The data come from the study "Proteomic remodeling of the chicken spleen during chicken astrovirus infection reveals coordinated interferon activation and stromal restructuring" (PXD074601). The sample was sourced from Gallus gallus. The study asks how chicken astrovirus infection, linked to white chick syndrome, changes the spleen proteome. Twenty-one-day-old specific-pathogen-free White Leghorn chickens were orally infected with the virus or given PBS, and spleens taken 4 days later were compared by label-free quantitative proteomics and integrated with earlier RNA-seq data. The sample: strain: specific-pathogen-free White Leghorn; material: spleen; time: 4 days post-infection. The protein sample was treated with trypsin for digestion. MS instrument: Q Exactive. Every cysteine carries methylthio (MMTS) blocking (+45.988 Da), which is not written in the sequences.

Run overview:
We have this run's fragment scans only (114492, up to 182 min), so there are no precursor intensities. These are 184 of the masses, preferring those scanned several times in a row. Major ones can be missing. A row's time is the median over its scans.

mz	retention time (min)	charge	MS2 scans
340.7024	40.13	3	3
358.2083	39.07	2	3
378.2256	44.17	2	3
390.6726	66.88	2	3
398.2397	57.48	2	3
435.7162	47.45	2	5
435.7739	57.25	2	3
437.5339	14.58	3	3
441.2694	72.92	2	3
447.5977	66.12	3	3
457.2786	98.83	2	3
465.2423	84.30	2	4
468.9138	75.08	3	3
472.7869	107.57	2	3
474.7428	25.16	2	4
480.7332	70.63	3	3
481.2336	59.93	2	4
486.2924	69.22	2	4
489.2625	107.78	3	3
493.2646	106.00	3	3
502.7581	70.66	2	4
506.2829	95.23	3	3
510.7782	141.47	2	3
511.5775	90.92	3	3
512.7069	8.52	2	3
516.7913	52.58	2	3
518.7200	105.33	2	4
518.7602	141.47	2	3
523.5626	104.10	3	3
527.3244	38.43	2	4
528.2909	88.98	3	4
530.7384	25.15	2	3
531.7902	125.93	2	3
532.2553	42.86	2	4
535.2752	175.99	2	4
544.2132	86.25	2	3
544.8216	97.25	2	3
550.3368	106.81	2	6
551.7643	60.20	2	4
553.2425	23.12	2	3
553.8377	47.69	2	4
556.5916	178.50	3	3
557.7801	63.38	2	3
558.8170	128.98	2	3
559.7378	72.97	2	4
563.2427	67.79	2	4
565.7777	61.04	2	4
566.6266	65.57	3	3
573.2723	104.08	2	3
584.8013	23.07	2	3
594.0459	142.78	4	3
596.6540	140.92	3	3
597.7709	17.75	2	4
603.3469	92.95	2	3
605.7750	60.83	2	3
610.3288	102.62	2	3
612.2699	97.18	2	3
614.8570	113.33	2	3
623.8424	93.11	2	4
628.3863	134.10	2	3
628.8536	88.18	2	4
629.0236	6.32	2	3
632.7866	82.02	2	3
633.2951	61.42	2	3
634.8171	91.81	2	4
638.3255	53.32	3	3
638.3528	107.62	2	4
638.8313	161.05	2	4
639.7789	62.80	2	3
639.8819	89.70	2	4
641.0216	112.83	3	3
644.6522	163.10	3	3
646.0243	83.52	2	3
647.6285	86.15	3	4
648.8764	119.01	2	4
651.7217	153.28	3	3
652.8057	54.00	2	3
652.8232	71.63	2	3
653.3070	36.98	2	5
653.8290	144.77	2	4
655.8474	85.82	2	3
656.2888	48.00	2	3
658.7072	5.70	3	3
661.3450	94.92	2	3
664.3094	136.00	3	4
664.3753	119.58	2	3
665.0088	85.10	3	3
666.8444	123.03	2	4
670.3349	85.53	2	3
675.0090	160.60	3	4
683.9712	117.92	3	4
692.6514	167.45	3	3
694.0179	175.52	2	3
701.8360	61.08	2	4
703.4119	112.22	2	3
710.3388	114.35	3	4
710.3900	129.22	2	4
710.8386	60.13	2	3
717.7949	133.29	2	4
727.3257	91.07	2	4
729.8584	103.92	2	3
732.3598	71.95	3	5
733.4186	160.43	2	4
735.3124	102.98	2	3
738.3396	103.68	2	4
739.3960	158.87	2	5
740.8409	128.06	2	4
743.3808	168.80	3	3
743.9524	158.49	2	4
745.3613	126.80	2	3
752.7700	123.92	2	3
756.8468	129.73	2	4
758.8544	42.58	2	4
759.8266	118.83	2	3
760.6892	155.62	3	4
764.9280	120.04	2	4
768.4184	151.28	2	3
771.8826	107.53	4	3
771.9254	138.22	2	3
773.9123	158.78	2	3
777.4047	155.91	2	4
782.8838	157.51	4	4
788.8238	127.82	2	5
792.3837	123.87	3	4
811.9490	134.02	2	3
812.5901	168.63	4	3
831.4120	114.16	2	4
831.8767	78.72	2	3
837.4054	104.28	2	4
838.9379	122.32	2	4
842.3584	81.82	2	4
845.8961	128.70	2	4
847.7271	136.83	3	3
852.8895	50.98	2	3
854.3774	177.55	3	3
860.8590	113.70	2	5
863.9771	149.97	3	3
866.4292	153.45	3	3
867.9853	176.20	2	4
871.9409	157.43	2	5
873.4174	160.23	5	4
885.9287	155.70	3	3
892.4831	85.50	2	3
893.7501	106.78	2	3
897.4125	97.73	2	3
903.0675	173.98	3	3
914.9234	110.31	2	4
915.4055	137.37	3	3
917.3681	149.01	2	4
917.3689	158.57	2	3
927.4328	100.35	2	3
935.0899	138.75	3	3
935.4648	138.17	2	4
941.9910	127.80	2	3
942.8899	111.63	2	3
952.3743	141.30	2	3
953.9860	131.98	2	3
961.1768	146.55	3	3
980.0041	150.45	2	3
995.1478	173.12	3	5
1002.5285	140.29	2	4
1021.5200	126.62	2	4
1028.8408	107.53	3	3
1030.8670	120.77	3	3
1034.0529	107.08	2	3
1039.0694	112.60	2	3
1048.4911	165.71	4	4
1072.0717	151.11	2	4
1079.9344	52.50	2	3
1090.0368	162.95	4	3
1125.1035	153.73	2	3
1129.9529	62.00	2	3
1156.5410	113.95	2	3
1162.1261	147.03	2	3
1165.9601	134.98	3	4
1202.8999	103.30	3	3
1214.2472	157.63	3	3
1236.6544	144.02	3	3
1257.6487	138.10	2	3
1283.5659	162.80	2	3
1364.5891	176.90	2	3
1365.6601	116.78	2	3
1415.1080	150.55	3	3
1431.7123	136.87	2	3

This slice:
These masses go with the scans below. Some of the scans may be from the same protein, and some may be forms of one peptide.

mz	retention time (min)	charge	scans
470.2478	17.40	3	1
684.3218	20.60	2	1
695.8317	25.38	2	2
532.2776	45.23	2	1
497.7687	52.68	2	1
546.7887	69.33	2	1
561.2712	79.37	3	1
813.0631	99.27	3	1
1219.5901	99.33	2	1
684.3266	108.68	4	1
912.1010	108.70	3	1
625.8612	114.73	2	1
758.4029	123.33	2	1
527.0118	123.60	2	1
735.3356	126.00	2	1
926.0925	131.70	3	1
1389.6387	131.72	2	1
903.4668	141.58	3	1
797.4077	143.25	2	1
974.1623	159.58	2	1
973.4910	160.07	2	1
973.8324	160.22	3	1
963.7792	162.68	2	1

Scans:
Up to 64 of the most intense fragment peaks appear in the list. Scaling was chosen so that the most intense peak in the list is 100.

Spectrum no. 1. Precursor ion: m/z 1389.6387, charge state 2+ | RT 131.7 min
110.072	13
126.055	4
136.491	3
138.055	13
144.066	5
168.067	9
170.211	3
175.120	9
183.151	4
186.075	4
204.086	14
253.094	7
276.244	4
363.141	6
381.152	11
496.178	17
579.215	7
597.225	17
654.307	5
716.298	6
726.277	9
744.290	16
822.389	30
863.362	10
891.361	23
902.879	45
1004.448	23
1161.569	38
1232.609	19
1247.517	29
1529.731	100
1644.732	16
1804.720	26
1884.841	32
Interpreted peaks:
  175.120 y1
  654.307 y5
  822.389 y7
  1161.569 y10
  1232.609 y11
  1529.731 y14
  381.152 b3
  496.178 b4
  597.225 b5
  744.290 b6
  891.361 b7
  1004.448 b8
  1247.517 b10
  363.141 b3-H2O
  579.215 b5-H2O
  726.277 b6-H2O
  716.298 a6
  863.362 a7
  253.094 int HD
  110.072 H immonium
Candidates, best first:
1) DQHDTFFLQDPAEAPELPANYMAR via the M+2 peak, 99%
Source protein: Phenylalanine--tRNA ligase alpha subunit (FARSA, Q5ZJQ2)

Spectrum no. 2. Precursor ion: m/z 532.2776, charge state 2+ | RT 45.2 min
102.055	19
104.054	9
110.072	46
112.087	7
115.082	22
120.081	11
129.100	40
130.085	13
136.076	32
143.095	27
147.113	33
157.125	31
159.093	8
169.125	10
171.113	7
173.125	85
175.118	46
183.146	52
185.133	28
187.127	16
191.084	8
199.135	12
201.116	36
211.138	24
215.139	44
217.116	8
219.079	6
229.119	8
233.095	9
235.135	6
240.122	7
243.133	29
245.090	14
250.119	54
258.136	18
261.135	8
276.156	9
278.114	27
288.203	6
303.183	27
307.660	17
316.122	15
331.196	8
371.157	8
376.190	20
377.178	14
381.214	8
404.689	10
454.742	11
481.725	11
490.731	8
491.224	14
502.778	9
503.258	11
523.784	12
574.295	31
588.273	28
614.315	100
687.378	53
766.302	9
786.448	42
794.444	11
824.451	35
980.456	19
Interpreted peaks:
  175.118 y1
  503.258 y4
  574.295 y5
  687.378 y6
  786.448 y7
  278.114 b2
  377.178 b3
  250.119 a2
  102.055 E immonium
  112.087 R-NH3 immonium
  136.076 Y immonium
Candidates, best first:
1) NYVLAAEQR, 99%
Source protein: Docking protein 3 (DOK3, A3R064)

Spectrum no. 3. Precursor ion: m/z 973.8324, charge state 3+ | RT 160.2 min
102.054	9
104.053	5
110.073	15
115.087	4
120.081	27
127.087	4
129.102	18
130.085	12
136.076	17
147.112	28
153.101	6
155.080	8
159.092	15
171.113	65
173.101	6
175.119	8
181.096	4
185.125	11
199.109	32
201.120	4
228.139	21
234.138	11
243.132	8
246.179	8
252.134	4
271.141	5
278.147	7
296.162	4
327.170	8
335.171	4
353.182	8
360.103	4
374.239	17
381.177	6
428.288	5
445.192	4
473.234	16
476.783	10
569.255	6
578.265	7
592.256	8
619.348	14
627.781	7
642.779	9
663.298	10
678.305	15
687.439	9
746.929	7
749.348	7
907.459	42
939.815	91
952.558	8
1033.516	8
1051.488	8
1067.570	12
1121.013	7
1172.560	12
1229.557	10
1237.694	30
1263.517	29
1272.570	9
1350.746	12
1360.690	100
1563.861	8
Interpreted peaks:
  147.112 y1
  246.179 y2
  374.239 y4
  687.439 y7
  952.558 y9
  476.783 y9++
  1067.570 y10
  1237.694 y12
  619.348 y12++
  746.929 y15++
  1563.861 y16
  1360.690 y28++
  907.459 y28+++
  939.815 y29+++
  199.109 b2
  296.162 b3
  353.182 b4
  129.102 y1-H2O
  130.085 y1-NH3
  181.096 b2-H2O
  278.147 b3-H2O
  335.171 b4-H2O
  171.113 a2
  127.087 int PG-CO
  155.080 int PG
  243.132 int LE
  252.134 int PPG
  381.177 int PGPE
  102.054 E immonium
  110.073 H immonium
Candidates, best first:
1) TPPGPEGGLCSLEAAAALGLDHQTLVGAVK via the M+1 peak, 90%
Source protein: Phenylalanine--tRNA ligase alpha subunit (FARSA, Q5ZJQ2)

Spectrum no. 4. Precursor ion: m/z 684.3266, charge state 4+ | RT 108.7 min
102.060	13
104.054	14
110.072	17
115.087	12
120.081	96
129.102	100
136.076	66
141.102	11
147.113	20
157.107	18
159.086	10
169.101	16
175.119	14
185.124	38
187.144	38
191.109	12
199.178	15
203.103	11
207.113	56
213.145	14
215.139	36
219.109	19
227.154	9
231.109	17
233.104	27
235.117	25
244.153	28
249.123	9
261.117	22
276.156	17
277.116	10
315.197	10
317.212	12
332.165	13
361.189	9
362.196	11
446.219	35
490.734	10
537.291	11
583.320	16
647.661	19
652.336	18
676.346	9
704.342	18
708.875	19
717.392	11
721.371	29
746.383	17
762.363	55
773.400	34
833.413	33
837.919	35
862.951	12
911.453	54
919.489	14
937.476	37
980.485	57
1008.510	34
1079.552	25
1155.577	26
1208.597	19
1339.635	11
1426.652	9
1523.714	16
Interpreted peaks:
  147.113 y1
  583.320 y5
  746.383 y6
  833.413 y7
  980.485 y8
  1079.552 y9
  1208.597 y10
  1339.635 y11
  1426.652 y12
  1523.714 y13
  762.363 y13++
  721.371 b6
  361.189 b6++
  129.102 y1-H2O
  704.342 b6-NH3
  104.054 M immonium
  110.072 H immonium
  120.081 F immonium
  136.076 Y immonium
Candidates, best first:
1) FKPAYNPYTEPSMEVFSYHEGLK, 99%
Source protein: Phenylalanine--tRNA ligase alpha subunit (FARSA, Q5ZJQ2)

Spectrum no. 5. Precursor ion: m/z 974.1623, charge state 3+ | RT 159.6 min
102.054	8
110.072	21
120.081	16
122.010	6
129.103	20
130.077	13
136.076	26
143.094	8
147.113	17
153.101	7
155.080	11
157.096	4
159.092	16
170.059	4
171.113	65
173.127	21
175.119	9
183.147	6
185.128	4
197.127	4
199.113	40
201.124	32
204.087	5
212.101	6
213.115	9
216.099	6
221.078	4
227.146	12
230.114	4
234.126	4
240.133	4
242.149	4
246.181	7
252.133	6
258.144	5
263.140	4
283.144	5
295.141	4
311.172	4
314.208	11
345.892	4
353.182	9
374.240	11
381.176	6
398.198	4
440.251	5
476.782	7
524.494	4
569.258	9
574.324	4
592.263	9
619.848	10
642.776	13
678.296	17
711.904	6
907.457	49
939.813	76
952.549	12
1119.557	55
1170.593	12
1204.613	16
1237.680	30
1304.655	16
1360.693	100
Interpreted peaks:
  147.113 y1
  246.181 y2
  374.240 y4
  952.549 y9
  476.782 y9++
  1237.680 y12
  1170.593 y24++
  1360.693 y28++
  907.457 y28+++
  939.813 y29+++
  353.182 b4
  129.103 y1-H2O
  171.113 a2
  242.149 int ALG
  252.133 int PPG
  314.208 int TLV
  381.176 int PGPE
  102.054 E immonium
  110.072 H immonium
Candidates, best first:
1) TPPGPEGGLCSLEAAAALGLDHQTLVGAVK via the M+2 peak, 90%
Source protein: Phenylalanine--tRNA ligase alpha subunit (FARSA, Q5ZJQ2)

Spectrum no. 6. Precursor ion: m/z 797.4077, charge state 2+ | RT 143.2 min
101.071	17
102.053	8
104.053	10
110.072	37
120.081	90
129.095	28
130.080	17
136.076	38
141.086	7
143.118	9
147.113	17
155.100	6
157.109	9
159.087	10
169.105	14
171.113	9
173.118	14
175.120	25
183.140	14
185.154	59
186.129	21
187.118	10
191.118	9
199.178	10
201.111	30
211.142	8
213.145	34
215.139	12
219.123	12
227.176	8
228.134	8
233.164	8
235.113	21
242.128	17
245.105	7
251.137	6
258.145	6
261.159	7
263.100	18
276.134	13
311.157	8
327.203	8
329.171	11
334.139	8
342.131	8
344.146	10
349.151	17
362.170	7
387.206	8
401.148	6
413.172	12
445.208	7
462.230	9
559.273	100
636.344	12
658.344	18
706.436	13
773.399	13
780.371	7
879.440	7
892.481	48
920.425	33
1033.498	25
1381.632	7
Interpreted peaks:
  147.113 y1
  559.273 y5
  658.344 y6
  920.425 y8
  1033.498 y9
  1381.632 y12
  327.203 b3
  342.131 int PDE
  349.151 int NSF
  120.081 F immonium
Candidates, best first:
1) IVNSFLCLVPDEAK, 95%
Source protein: FHF complex subunit HOOK interacting protein 2A (FHIP2A, A0A1D5NZH5)

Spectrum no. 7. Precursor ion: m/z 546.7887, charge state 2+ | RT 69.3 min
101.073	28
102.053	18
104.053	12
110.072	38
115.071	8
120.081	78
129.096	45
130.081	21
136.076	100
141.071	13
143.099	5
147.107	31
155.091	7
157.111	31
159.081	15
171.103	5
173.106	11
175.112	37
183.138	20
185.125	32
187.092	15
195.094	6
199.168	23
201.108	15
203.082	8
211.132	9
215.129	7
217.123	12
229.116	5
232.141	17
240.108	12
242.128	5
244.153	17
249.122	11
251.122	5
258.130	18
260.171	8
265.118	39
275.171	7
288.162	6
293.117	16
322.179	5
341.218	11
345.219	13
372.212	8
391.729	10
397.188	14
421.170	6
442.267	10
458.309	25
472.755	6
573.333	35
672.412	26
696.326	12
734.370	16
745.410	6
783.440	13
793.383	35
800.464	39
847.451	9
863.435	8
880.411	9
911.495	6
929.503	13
Interpreted peaks:
  232.141 y2
  345.219 y3
  458.309 y4
  573.333 y5
  672.412 y6
  800.464 y7
  929.503 y8
  293.117 b2
  421.170 b3
  783.440 y7-NH3
  391.729 y7-H2O++
  911.495 y8-H2O
  265.118 a2
  136.076 Y immonium
Candidates, best first:
1) YEQVDLIGR, 99%
Source protein: RNA helicase (DDX21, A0A8V0ZUQ0)

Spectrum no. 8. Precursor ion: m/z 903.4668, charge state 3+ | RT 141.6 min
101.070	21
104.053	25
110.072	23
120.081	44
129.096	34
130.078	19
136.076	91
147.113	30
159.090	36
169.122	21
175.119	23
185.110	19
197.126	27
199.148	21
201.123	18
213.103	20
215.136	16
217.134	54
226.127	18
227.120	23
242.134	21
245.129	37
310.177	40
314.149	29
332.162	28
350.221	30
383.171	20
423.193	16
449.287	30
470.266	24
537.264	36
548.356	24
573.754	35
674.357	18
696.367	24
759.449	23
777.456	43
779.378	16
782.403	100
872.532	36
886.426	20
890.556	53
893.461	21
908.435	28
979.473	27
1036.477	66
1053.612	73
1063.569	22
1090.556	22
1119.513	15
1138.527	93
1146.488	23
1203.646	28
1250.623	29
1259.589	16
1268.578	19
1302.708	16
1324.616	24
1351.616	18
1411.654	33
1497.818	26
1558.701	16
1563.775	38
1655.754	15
Interpreted peaks:
  147.113 y1
  537.264 y4
  779.378 y6
  908.435 y7
  1138.527 y9
  1324.616 y11
  1411.654 y12
  1558.701 y13
  1655.754 y14
  350.221 b3
  449.287 b4
  548.356 b5
  777.456 b7
  890.556 b8
  1053.612 b9
  759.449 b7-H2O
  872.532 b8-H2O
  314.149 int PFS-H2O
  332.162 int PFS
  101.070 Q immonium
  110.072 H immonium
  120.081 F immonium
  136.076 Y immonium
Candidates, best first:
1) VLHVVQTLYPFSSVTEEELNFEK, 99%
Source protein: Cytoplasmic protein (NCK1, F1P4Q4)

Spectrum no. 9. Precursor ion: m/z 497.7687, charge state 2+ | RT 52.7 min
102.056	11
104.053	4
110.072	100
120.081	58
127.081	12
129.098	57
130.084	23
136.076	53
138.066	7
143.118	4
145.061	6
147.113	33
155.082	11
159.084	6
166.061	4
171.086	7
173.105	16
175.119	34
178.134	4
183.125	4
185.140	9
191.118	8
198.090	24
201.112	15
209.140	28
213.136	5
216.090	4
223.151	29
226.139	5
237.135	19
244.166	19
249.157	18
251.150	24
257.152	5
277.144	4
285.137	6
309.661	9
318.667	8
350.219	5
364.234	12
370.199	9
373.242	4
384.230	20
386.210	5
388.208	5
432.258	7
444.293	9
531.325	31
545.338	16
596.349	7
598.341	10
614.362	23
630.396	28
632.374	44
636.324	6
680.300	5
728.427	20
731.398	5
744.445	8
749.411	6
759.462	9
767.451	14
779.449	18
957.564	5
Interpreted peaks:
  175.119 y1
  444.293 y4
  545.338 y5
  632.374 y6
  779.449 y7
  145.061 b2
  614.362 y6-H2O
  198.090 b3-H2O
  120.081 F immonium
Candidates, best first:
1) GSAFSTAVVR, 99%
Source protein: Phenylalanine--tRNA ligase alpha subunit (FARSA, Q5ZJQ2)
Probably mixed in: HLHFTLVK/2 at m/z 497.80, with y1 147.113, b2 251.150, b3 388.208, b5 636.324, y6 744.445, b6 749.411

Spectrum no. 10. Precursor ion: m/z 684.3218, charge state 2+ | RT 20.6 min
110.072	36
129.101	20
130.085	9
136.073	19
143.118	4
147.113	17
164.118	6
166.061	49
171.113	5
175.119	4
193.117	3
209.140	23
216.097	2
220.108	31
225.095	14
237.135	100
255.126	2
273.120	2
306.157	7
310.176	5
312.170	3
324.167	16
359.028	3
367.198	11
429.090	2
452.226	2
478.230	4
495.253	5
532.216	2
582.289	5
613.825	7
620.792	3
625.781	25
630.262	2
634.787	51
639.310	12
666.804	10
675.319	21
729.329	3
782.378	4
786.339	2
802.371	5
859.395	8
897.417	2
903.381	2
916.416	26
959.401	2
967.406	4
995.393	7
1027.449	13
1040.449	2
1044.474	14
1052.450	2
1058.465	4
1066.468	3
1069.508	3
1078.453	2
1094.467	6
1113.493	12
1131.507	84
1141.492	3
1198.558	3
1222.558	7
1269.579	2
Interpreted peaks:
  147.113 y1
  310.176 y2
  367.198 y3
  495.253 y4
  582.289 y5
  639.310 y6
  802.371 y7
  859.395 y8
  916.416 y9
  1044.474 y10
  1131.507 y11
  634.787 y12++
  237.135 b2
  324.167 b3
  452.226 b4
  729.329 b7
  1058.465 b11
  129.101 y1-H2O
  130.085 y1-NH3
  478.230 y4-NH3
  1027.449 y10-NH3
  1113.493 y11-H2O
  625.781 y12-H2O++
  306.157 b3-H2O
  1040.449 b11-H2O
  209.140 a2
  675.319 prec-H2O++
  216.097 int SQ
  273.120 int SQG
  110.072 H immonium
  136.073 Y immonium
Candidates, best first:
1) VHSQGGYGSQGYK, 99%
Source protein: Phenylalanine--tRNA ligase alpha subunit (FARSA, Q5ZJQ2)

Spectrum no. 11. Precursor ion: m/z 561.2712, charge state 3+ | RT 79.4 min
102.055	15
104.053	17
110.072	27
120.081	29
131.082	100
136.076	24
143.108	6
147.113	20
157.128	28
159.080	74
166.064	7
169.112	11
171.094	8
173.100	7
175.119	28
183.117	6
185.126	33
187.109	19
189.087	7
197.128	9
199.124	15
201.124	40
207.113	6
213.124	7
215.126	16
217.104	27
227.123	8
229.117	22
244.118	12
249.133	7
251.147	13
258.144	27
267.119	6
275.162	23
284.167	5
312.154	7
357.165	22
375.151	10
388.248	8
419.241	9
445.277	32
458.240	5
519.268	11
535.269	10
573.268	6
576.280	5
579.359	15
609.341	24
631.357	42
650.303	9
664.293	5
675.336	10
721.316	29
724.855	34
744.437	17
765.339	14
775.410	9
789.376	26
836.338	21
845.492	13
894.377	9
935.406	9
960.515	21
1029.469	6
Interpreted peaks:
  147.113 y1
  576.280 y4
  675.336 y5
  519.268 b4
  650.303 b5
  765.339 b6
  894.377 b7
  573.268 y9-H2O++
  102.055 E immonium
  104.053 M immonium
  110.072 H immonium
  120.081 F immonium
  136.076 Y immonium
Candidates, best first:
1) RFNTMDELVEHYK, 99%
Source protein: Cytoplasmic protein (NCK1, F1P4Q4)
Probably mixed in: SADTLWGIQK/2 at m/z 559.80, with b4 375.151, y4 445.277, y5 631.357, y6 744.437, y7 845.492, y8 960.515

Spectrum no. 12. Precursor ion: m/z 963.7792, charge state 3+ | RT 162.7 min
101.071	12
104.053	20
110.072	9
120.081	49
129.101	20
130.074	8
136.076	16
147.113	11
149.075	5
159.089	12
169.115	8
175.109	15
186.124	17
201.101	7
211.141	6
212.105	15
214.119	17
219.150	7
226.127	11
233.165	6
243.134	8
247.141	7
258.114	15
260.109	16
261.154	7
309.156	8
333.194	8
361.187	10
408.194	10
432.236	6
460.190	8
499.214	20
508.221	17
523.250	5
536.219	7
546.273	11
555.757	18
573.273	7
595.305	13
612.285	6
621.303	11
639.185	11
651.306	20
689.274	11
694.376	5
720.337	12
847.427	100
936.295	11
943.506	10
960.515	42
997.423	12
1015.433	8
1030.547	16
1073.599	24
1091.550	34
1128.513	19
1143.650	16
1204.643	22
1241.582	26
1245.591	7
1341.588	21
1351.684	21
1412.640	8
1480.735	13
Interpreted peaks:
  147.113 y1
  595.305 y5
  694.376 y6
  1091.550 y9
  546.273 y9++
  1341.588 y11
  1412.640 y12
  689.274 b6
  1015.433 b9
  508.221 b9++
  1128.513 b10
  1241.582 b11
  621.303 b11++
  129.101 y1-H2O
  997.423 b9-H2O
  499.214 b9-H2O++
  555.757 b10-H2O++
  101.071 Q immonium
  120.081 F immonium
  136.076 Y immonium
Candidates, best first:
1) KDSEDNPQTLLFSATCPNWVYDVAK via the M+2 peak, 90%
Source protein: RNA helicase (DDX21, A0A8V0ZUQ0)

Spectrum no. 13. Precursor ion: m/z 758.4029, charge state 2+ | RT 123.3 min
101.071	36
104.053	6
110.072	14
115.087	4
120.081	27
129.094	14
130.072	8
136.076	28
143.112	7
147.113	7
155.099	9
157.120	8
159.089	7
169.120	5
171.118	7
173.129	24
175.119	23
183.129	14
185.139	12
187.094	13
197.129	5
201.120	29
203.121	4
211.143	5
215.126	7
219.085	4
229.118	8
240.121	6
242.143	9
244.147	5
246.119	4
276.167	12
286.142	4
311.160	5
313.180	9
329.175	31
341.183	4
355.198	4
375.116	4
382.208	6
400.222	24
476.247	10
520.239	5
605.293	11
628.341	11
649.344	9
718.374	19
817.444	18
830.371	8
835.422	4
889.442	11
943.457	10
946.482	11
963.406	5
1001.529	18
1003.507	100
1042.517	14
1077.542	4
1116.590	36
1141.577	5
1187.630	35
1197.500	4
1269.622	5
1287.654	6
Interpreted peaks:
  175.119 y1
  276.167 y2
  476.247 y4
  605.293 y5
  718.374 y6
  817.444 y7
  946.482 y8
  1003.507 y9
  1116.590 y10
  1187.630 y11
  400.222 b4
  649.344 y12-H2O++
  382.208 b4-H2O
  173.129 a2
  229.118 int EV
  286.142 int GEV
  101.071 Q immonium
Candidates, best first:
1) SLQALGEVIEAETR, 99%
Source protein: Phenylalanine--tRNA ligase alpha subunit (FARSA, Q5ZJQ2)

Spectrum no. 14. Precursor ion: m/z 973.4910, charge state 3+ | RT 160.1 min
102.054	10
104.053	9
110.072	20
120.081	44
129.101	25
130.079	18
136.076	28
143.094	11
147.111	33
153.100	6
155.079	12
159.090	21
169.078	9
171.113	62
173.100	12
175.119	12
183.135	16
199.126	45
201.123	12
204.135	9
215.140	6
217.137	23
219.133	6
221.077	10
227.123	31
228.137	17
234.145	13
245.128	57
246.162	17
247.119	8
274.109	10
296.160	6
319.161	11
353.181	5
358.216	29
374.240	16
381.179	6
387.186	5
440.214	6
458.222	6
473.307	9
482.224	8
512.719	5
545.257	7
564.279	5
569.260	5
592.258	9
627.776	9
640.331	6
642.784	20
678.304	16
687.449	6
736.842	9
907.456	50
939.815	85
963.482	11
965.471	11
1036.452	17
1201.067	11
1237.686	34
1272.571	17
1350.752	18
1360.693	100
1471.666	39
Interpreted peaks:
  147.111 y1
  374.240 y4
  473.307 y5
  687.449 y7
  1237.686 y12
  1350.752 y13
  1360.693 y28++
  907.456 y28+++
  939.815 y29+++
  296.160 b3
  353.181 b4
  129.101 y1-H2O
  171.113 a2
  381.179 int PGPE
  102.054 E immonium
  110.072 H immonium
Candidates, best first:
1) TPPGPEGGLCSLEAAAALGLDHQTLVGAVK, 90%
Source protein: Phenylalanine--tRNA ligase alpha subunit (FARSA, Q5ZJQ2)

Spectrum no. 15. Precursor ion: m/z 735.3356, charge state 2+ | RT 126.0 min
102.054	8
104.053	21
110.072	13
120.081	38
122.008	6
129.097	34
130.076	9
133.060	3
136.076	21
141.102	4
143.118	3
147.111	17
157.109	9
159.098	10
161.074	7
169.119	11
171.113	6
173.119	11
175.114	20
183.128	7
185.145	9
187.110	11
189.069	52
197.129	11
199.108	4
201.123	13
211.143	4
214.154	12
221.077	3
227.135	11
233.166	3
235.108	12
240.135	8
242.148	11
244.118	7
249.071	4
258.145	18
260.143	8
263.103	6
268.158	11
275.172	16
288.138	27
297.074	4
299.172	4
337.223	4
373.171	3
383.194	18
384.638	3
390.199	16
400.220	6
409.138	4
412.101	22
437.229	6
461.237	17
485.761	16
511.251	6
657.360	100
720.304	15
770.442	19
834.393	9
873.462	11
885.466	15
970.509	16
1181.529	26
Interpreted peaks:
  147.111 y1
  275.172 y2
  390.199 y3
  461.237 y4
  657.360 y6
  770.442 y7
  885.466 y8
  1181.529 y10
  189.069 b2
  288.138 b3
  258.145 y2-NH3
  373.171 y3-NH3
  161.074 a2
  260.143 a3
  143.118 int VA-CO
  171.113 int VA
  197.129 int PV
  211.143 int IP
  221.077 int VC-CO
  235.108 int FD-CO
  249.071 int VC
  263.103 int FD
  297.074 int CF
  383.194 int PVAD
  412.101 int CFD
  511.251 int PVADQ
  104.053 M immonium
  120.081 F immonium
Candidates, best first:
1) MGVCFDIPVADQK via the M+1 peak, 99%
Source protein: RNA helicase (DDX21, A0A8V0ZUQ0)

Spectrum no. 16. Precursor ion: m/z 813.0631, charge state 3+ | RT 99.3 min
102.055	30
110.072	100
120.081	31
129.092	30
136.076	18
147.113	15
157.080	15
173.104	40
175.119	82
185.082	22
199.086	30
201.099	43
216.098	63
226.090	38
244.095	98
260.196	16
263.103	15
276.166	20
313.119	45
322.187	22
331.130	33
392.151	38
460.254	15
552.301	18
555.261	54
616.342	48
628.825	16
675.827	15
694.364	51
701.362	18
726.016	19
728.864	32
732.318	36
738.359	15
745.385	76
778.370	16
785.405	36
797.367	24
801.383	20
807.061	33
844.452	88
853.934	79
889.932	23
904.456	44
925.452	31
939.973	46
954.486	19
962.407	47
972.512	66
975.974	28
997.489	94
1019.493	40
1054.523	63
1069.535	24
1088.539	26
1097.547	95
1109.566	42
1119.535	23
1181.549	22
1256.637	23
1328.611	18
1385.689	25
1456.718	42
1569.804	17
Interpreted peaks:
  175.119 y1
  460.254 y4
  616.342 y6
  745.385 y7
  844.452 y8
  972.512 y9
  1109.566 y10
  1256.637 y11
  628.825 y11++
  1385.689 y12
  1456.718 y13
  728.864 y13++
  1569.804 y14
  785.405 y14++
  853.934 y15++
  904.456 y16++
  939.973 y17++
  997.489 y18++
  1097.547 y20++
  244.095 b2
  1181.549 b11
  1328.611 b12
  797.367 b14++
  1088.539 y20-H2O++
  313.119 b3-H2O
  216.098 a2
  807.061 prec-H2O+++
  322.187 int HLA
  102.055 E immonium
  110.072 H immonium
  120.081 F immonium
Candidates, best first:
1) NESLDATHLAEFHQVEGVVADR, 99%
Source protein: Phenylalanine--tRNA ligase alpha subunit (FARSA, Q5ZJQ2)

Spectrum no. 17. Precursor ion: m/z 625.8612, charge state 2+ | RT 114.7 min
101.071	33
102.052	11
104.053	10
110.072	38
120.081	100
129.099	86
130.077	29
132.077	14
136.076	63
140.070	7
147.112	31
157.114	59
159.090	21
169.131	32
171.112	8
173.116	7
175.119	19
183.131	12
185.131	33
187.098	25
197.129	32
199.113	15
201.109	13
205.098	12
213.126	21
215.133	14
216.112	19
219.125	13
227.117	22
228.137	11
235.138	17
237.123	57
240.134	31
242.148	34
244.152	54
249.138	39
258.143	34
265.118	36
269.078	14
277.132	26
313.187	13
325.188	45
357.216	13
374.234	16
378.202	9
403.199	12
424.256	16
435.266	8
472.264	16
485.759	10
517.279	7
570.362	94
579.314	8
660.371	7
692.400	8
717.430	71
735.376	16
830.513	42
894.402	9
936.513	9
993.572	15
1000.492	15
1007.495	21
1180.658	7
Interpreted peaks:
  147.112 y1
  374.234 y3
  570.362 y5
  717.430 y6
  830.513 y7
  993.572 y8
  258.143 b3
  357.216 y3-NH3
  240.134 b3-H2O
  403.199 b4-H2O
  325.188 int PVQ
  378.202 int TYL
  424.256 int PVQV
  101.071 Q immonium
  120.081 F immonium
  136.076 Y immonium
Candidates, best first:
1) GVTYLFPVQVK, 99%
Source protein: RNA helicase (DDX21, A0A8V0ZUQ0)

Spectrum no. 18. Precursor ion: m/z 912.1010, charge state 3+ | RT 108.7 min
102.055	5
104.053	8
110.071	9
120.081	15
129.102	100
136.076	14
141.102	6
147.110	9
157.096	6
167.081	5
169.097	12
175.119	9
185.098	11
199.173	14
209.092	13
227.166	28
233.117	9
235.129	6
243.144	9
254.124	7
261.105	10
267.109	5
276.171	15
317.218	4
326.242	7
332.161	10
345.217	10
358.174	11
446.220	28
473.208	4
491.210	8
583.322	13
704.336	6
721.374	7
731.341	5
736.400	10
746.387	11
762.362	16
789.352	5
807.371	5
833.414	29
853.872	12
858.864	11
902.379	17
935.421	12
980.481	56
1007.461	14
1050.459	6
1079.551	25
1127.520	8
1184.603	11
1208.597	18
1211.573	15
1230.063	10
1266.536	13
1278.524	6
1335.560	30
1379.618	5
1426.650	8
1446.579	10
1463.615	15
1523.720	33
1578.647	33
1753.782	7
Same neutral mass as scan 4, at another charge and at about the same time. The peaks in common include scan 4's y6, y7, y8, y9, y10, y12, y13 and y13++.
Interpreted peaks:
  317.218 y3
  583.322 y5
  746.387 y6
  833.414 y7
  980.481 y8
  1079.551 y9
  1208.597 y10
  1426.650 y12
  1523.720 y13
  762.362 y13++
  1007.461 y17++
  1230.063 y21++
  276.171 b2
  721.374 b6
  1211.573 b10
  129.102 y1-H2O
  704.336 b6-NH3
  332.161 int PAY
  491.210 int PYTE
  102.055 E immonium
  104.053 M immonium
  110.071 H immonium
  120.081 F immonium
  136.076 Y immonium
Candidates, best first:
1) FKPAYNPYTEPSMEVFSYHEGLK, 99%
Source protein: Phenylalanine--tRNA ligase alpha subunit (FARSA, Q5ZJQ2)

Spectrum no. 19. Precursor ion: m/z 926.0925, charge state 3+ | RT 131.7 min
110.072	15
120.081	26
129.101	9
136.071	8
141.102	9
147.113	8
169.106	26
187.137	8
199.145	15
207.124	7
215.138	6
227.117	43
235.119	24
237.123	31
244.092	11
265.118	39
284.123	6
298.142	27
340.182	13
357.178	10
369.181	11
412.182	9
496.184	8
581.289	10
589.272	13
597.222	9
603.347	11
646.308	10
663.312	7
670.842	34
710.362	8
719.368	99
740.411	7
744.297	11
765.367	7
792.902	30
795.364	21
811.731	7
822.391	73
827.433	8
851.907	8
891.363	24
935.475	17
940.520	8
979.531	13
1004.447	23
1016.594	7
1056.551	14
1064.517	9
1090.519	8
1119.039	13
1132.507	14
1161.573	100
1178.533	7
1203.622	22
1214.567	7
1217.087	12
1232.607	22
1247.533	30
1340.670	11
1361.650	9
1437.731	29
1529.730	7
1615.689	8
Interpreted peaks:
  822.391 y7
  935.475 y8
  1064.517 y9
  1161.573 y10
  581.289 y10++
  1232.607 y11
  1361.650 y12
  1529.730 y14
  765.367 y14++
  1090.519 y19++
  244.092 b2
  496.184 b4
  597.222 b5
  744.297 b6
  891.363 b7
  1004.447 b8
  1132.507 b9
  1247.533 b10
  1615.689 b14
  284.123 int DPA
  298.142 int PAE
  357.178 int LQD
  412.182 int QDPA
  110.072 H immonium
  120.081 F immonium
Candidates, best first:
1) DQHDTFFLQDPAEAPELPANYMAR, 99%
Source protein: Phenylalanine--tRNA ligase alpha subunit (FARSA, Q5ZJQ2)

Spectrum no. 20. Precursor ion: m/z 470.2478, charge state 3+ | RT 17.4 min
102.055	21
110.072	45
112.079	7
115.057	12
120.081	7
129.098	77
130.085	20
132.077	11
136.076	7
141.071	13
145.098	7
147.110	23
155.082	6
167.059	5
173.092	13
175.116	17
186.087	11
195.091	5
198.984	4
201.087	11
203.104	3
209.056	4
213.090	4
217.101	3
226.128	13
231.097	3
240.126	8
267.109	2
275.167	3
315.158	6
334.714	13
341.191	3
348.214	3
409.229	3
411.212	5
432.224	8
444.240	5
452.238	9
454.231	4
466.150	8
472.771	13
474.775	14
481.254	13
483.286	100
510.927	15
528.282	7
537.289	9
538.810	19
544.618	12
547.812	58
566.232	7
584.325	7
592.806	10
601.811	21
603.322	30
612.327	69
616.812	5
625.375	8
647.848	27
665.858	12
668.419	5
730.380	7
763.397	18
Interpreted peaks:
  175.116 y1
  625.375 y5
  483.286 y8++
  547.812 y9++
  612.327 y10++
  647.848 y11++
  186.087 b3
  474.775 y8-NH3++
  603.322 y10-H2O++
  341.191 int PSR
  102.055 E immonium
Candidates, best first:
1) GGAEEPSRPKPQR, 95%
Source protein: Docking protein 3 (DOK3, A3R064)

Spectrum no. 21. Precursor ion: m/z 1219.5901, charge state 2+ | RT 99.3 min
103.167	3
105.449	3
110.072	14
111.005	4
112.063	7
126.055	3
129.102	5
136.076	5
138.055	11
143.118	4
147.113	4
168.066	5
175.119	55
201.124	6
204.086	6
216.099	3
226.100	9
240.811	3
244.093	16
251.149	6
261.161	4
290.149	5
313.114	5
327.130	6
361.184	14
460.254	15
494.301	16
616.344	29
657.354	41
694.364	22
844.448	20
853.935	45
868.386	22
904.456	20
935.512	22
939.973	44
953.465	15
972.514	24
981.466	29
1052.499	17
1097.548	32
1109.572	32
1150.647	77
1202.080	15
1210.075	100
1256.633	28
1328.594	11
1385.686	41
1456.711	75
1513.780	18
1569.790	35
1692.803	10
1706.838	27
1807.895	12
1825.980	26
Interpreted peaks:
  175.119 y1
  290.149 y2
  361.184 y3
  460.254 y4
  616.344 y6
  844.448 y8
  972.514 y9
  1109.572 y10
  1256.633 y11
  1385.686 y12
  1456.711 y13
  1569.790 y14
  1706.838 y15
  853.935 y15++
  1807.895 y16
  904.456 y16++
  939.973 y17++
  1097.548 y20++
  244.093 b2
  868.386 b8
  981.466 b9
  1052.499 b10
  1328.594 b12
  1692.803 b15
  313.114 b3-H2O
  216.099 a2
  953.465 a9
  1210.075 prec-H2O++
  201.124 int SL
  251.149 int HL
  110.072 H immonium
Candidates, best first:
1) NESLDATHLAEFHQVEGVVADR via the M+1 peak, 99%
Source protein: Phenylalanine--tRNA ligase alpha subunit (FARSA, Q5ZJQ2)

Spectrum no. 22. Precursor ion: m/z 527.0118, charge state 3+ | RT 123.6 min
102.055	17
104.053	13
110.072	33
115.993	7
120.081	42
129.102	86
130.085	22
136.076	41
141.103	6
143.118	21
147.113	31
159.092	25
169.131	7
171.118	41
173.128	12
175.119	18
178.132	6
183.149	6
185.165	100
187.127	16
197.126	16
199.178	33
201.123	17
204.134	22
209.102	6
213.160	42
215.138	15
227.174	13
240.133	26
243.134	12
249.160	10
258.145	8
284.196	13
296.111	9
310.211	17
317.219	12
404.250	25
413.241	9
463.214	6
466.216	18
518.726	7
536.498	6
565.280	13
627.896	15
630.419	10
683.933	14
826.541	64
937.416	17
Interpreted peaks:
  147.113 y1
  204.134 y2
  317.219 y3
  404.250 y4
  630.419 y6
  826.541 y8
  683.933 y13++
  213.160 b2
  129.102 y1-H2O
  130.085 y1-NH3
  185.165 a2
  240.133 int SLG-H2O
  258.145 int SLG
  284.196 int LIG
  310.211 int PVL
  413.241 int IGLE
  102.055 E immonium
Candidates, best first:
1) VLIGLEKPVLISLGK, 99%
Source protein: Phospholysine phosphohistidine inorganic pyrophosphate phosphatase (LHPP, A0A8V0X406)

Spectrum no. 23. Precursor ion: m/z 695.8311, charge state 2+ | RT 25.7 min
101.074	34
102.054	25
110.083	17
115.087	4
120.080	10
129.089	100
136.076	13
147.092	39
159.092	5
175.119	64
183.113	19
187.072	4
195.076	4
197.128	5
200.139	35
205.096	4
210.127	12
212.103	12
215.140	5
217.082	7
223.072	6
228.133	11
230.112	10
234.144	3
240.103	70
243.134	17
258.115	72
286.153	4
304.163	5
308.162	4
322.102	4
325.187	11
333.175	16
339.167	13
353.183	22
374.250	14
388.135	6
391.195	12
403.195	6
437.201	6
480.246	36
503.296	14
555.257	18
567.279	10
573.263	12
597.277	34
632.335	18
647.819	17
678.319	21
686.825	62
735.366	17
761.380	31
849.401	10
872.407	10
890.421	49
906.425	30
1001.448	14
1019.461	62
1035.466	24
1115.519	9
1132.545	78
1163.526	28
Interpreted peaks:
  175.119 y1
  304.163 y2
  391.195 y3
  735.366 y7
  849.401 y8
  906.425 y9
  1035.466 y10
  1163.526 y11
  228.133 b2
  286.153 y2-H2O
  573.263 y11-H2O++
  210.127 b2-H2O
  339.167 b3-NH3
  200.139 a2
  686.825 prec-H2O++
  102.054 E immonium
Candidates, best first:
1) QVQEGNGSSLSER, 98%
Source protein: a variant or close relative of Phenylalanine--tRNA ligase alpha subunit (FARSA, Q5ZJQ2)
Probably mixed in: EQLEEEEEAKR/2 at m/z 695.33, with y3 374.250, y4 503.296, y5 632.335, y6 761.380, y7 890.421, y8 1019.461, y9 1132.545

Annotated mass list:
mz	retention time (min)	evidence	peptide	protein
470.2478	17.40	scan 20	GGAEEPSRPKPQR	DOK3
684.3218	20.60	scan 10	VHSQGGYGSQGYK	FARSA
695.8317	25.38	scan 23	QVQEGNGSSLSER	a variant or close relative of FARSA
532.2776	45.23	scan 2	NYVLAAEQR	DOK3
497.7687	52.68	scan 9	GSAFSTAVVR	FARSA
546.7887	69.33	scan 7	YEQVDLIGR	DDX21
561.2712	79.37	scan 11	RFNTMDELVEHYK	NCK1
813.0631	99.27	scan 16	NESLDATHLAEFHQVEGVVADR	FARSA
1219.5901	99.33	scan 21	NESLDATHLAEFHQVEGVVADR via the M+1 peak	FARSA
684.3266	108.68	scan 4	FKPAYNPYTEPSMEVFSYHEGLK	FARSA
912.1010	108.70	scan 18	FKPAYNPYTEPSMEVFSYHEGLK	FARSA
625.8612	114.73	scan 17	GVTYLFPVQVK	DDX21
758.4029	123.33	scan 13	SLQALGEVIEAETR	FARSA
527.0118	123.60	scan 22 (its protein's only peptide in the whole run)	VLIGLEKPVLISLGK	LHPP (rests on one peptide)
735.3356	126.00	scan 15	MGVCFDIPVADQK via the M+1 peak	DDX21
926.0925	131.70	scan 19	DQHDTFFLQDPAEAPELPANYMAR	FARSA
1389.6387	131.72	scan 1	DQHDTFFLQDPAEAPELPANYMAR via the M+2 peak	FARSA
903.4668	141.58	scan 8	VLHVVQTLYPFSSVTEEELNFEK	NCK1
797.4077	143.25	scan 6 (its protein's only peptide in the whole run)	IVNSFLCLVPDEAK	FHIP2A (rests on one peptide)
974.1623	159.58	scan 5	TPPGPEGGLCSLEAAAALGLDHQTLVGAVK via the M+2 peak	FARSA
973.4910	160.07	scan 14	TPPGPEGGLCSLEAAAALGLDHQTLVGAVK	FARSA
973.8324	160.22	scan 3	TPPGPEGGLCSLEAAAALGLDHQTLVGAVK via the M+1 peak	FARSA
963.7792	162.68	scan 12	KDSEDNPQTLLFSATCPNWVYDVAK via the M+2 peak	DDX21

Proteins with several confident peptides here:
- Scans 1, 3, 4, 5, 9, 10, 13, 14, 16, 18, 19, 21 and 23: 8 peptides of Phenylalanine--tRNA ligase alpha subunit (FARSA, Q5ZJQ2) or of its close relatives.
- Scans 2 and 20: 2 peptides of Docking protein 3 (DOK3, A3R064). These scans cover residues 95-103 and 393-405 of its 426 residues.
- Scans 7, 12, 15 and 17: 4 peptides of RNA helicase (DDX21, A0A8V0ZUQ0). These scans cover residues 151-161, 309-333, 340-348 and 625-637 of its 712 residues.
- Scans 8 and 11: 2 peptides of Cytoplasmic protein (NCK1, F1P4Q4). These scans cover residues 196-218 and 348-360 of its 380 residues.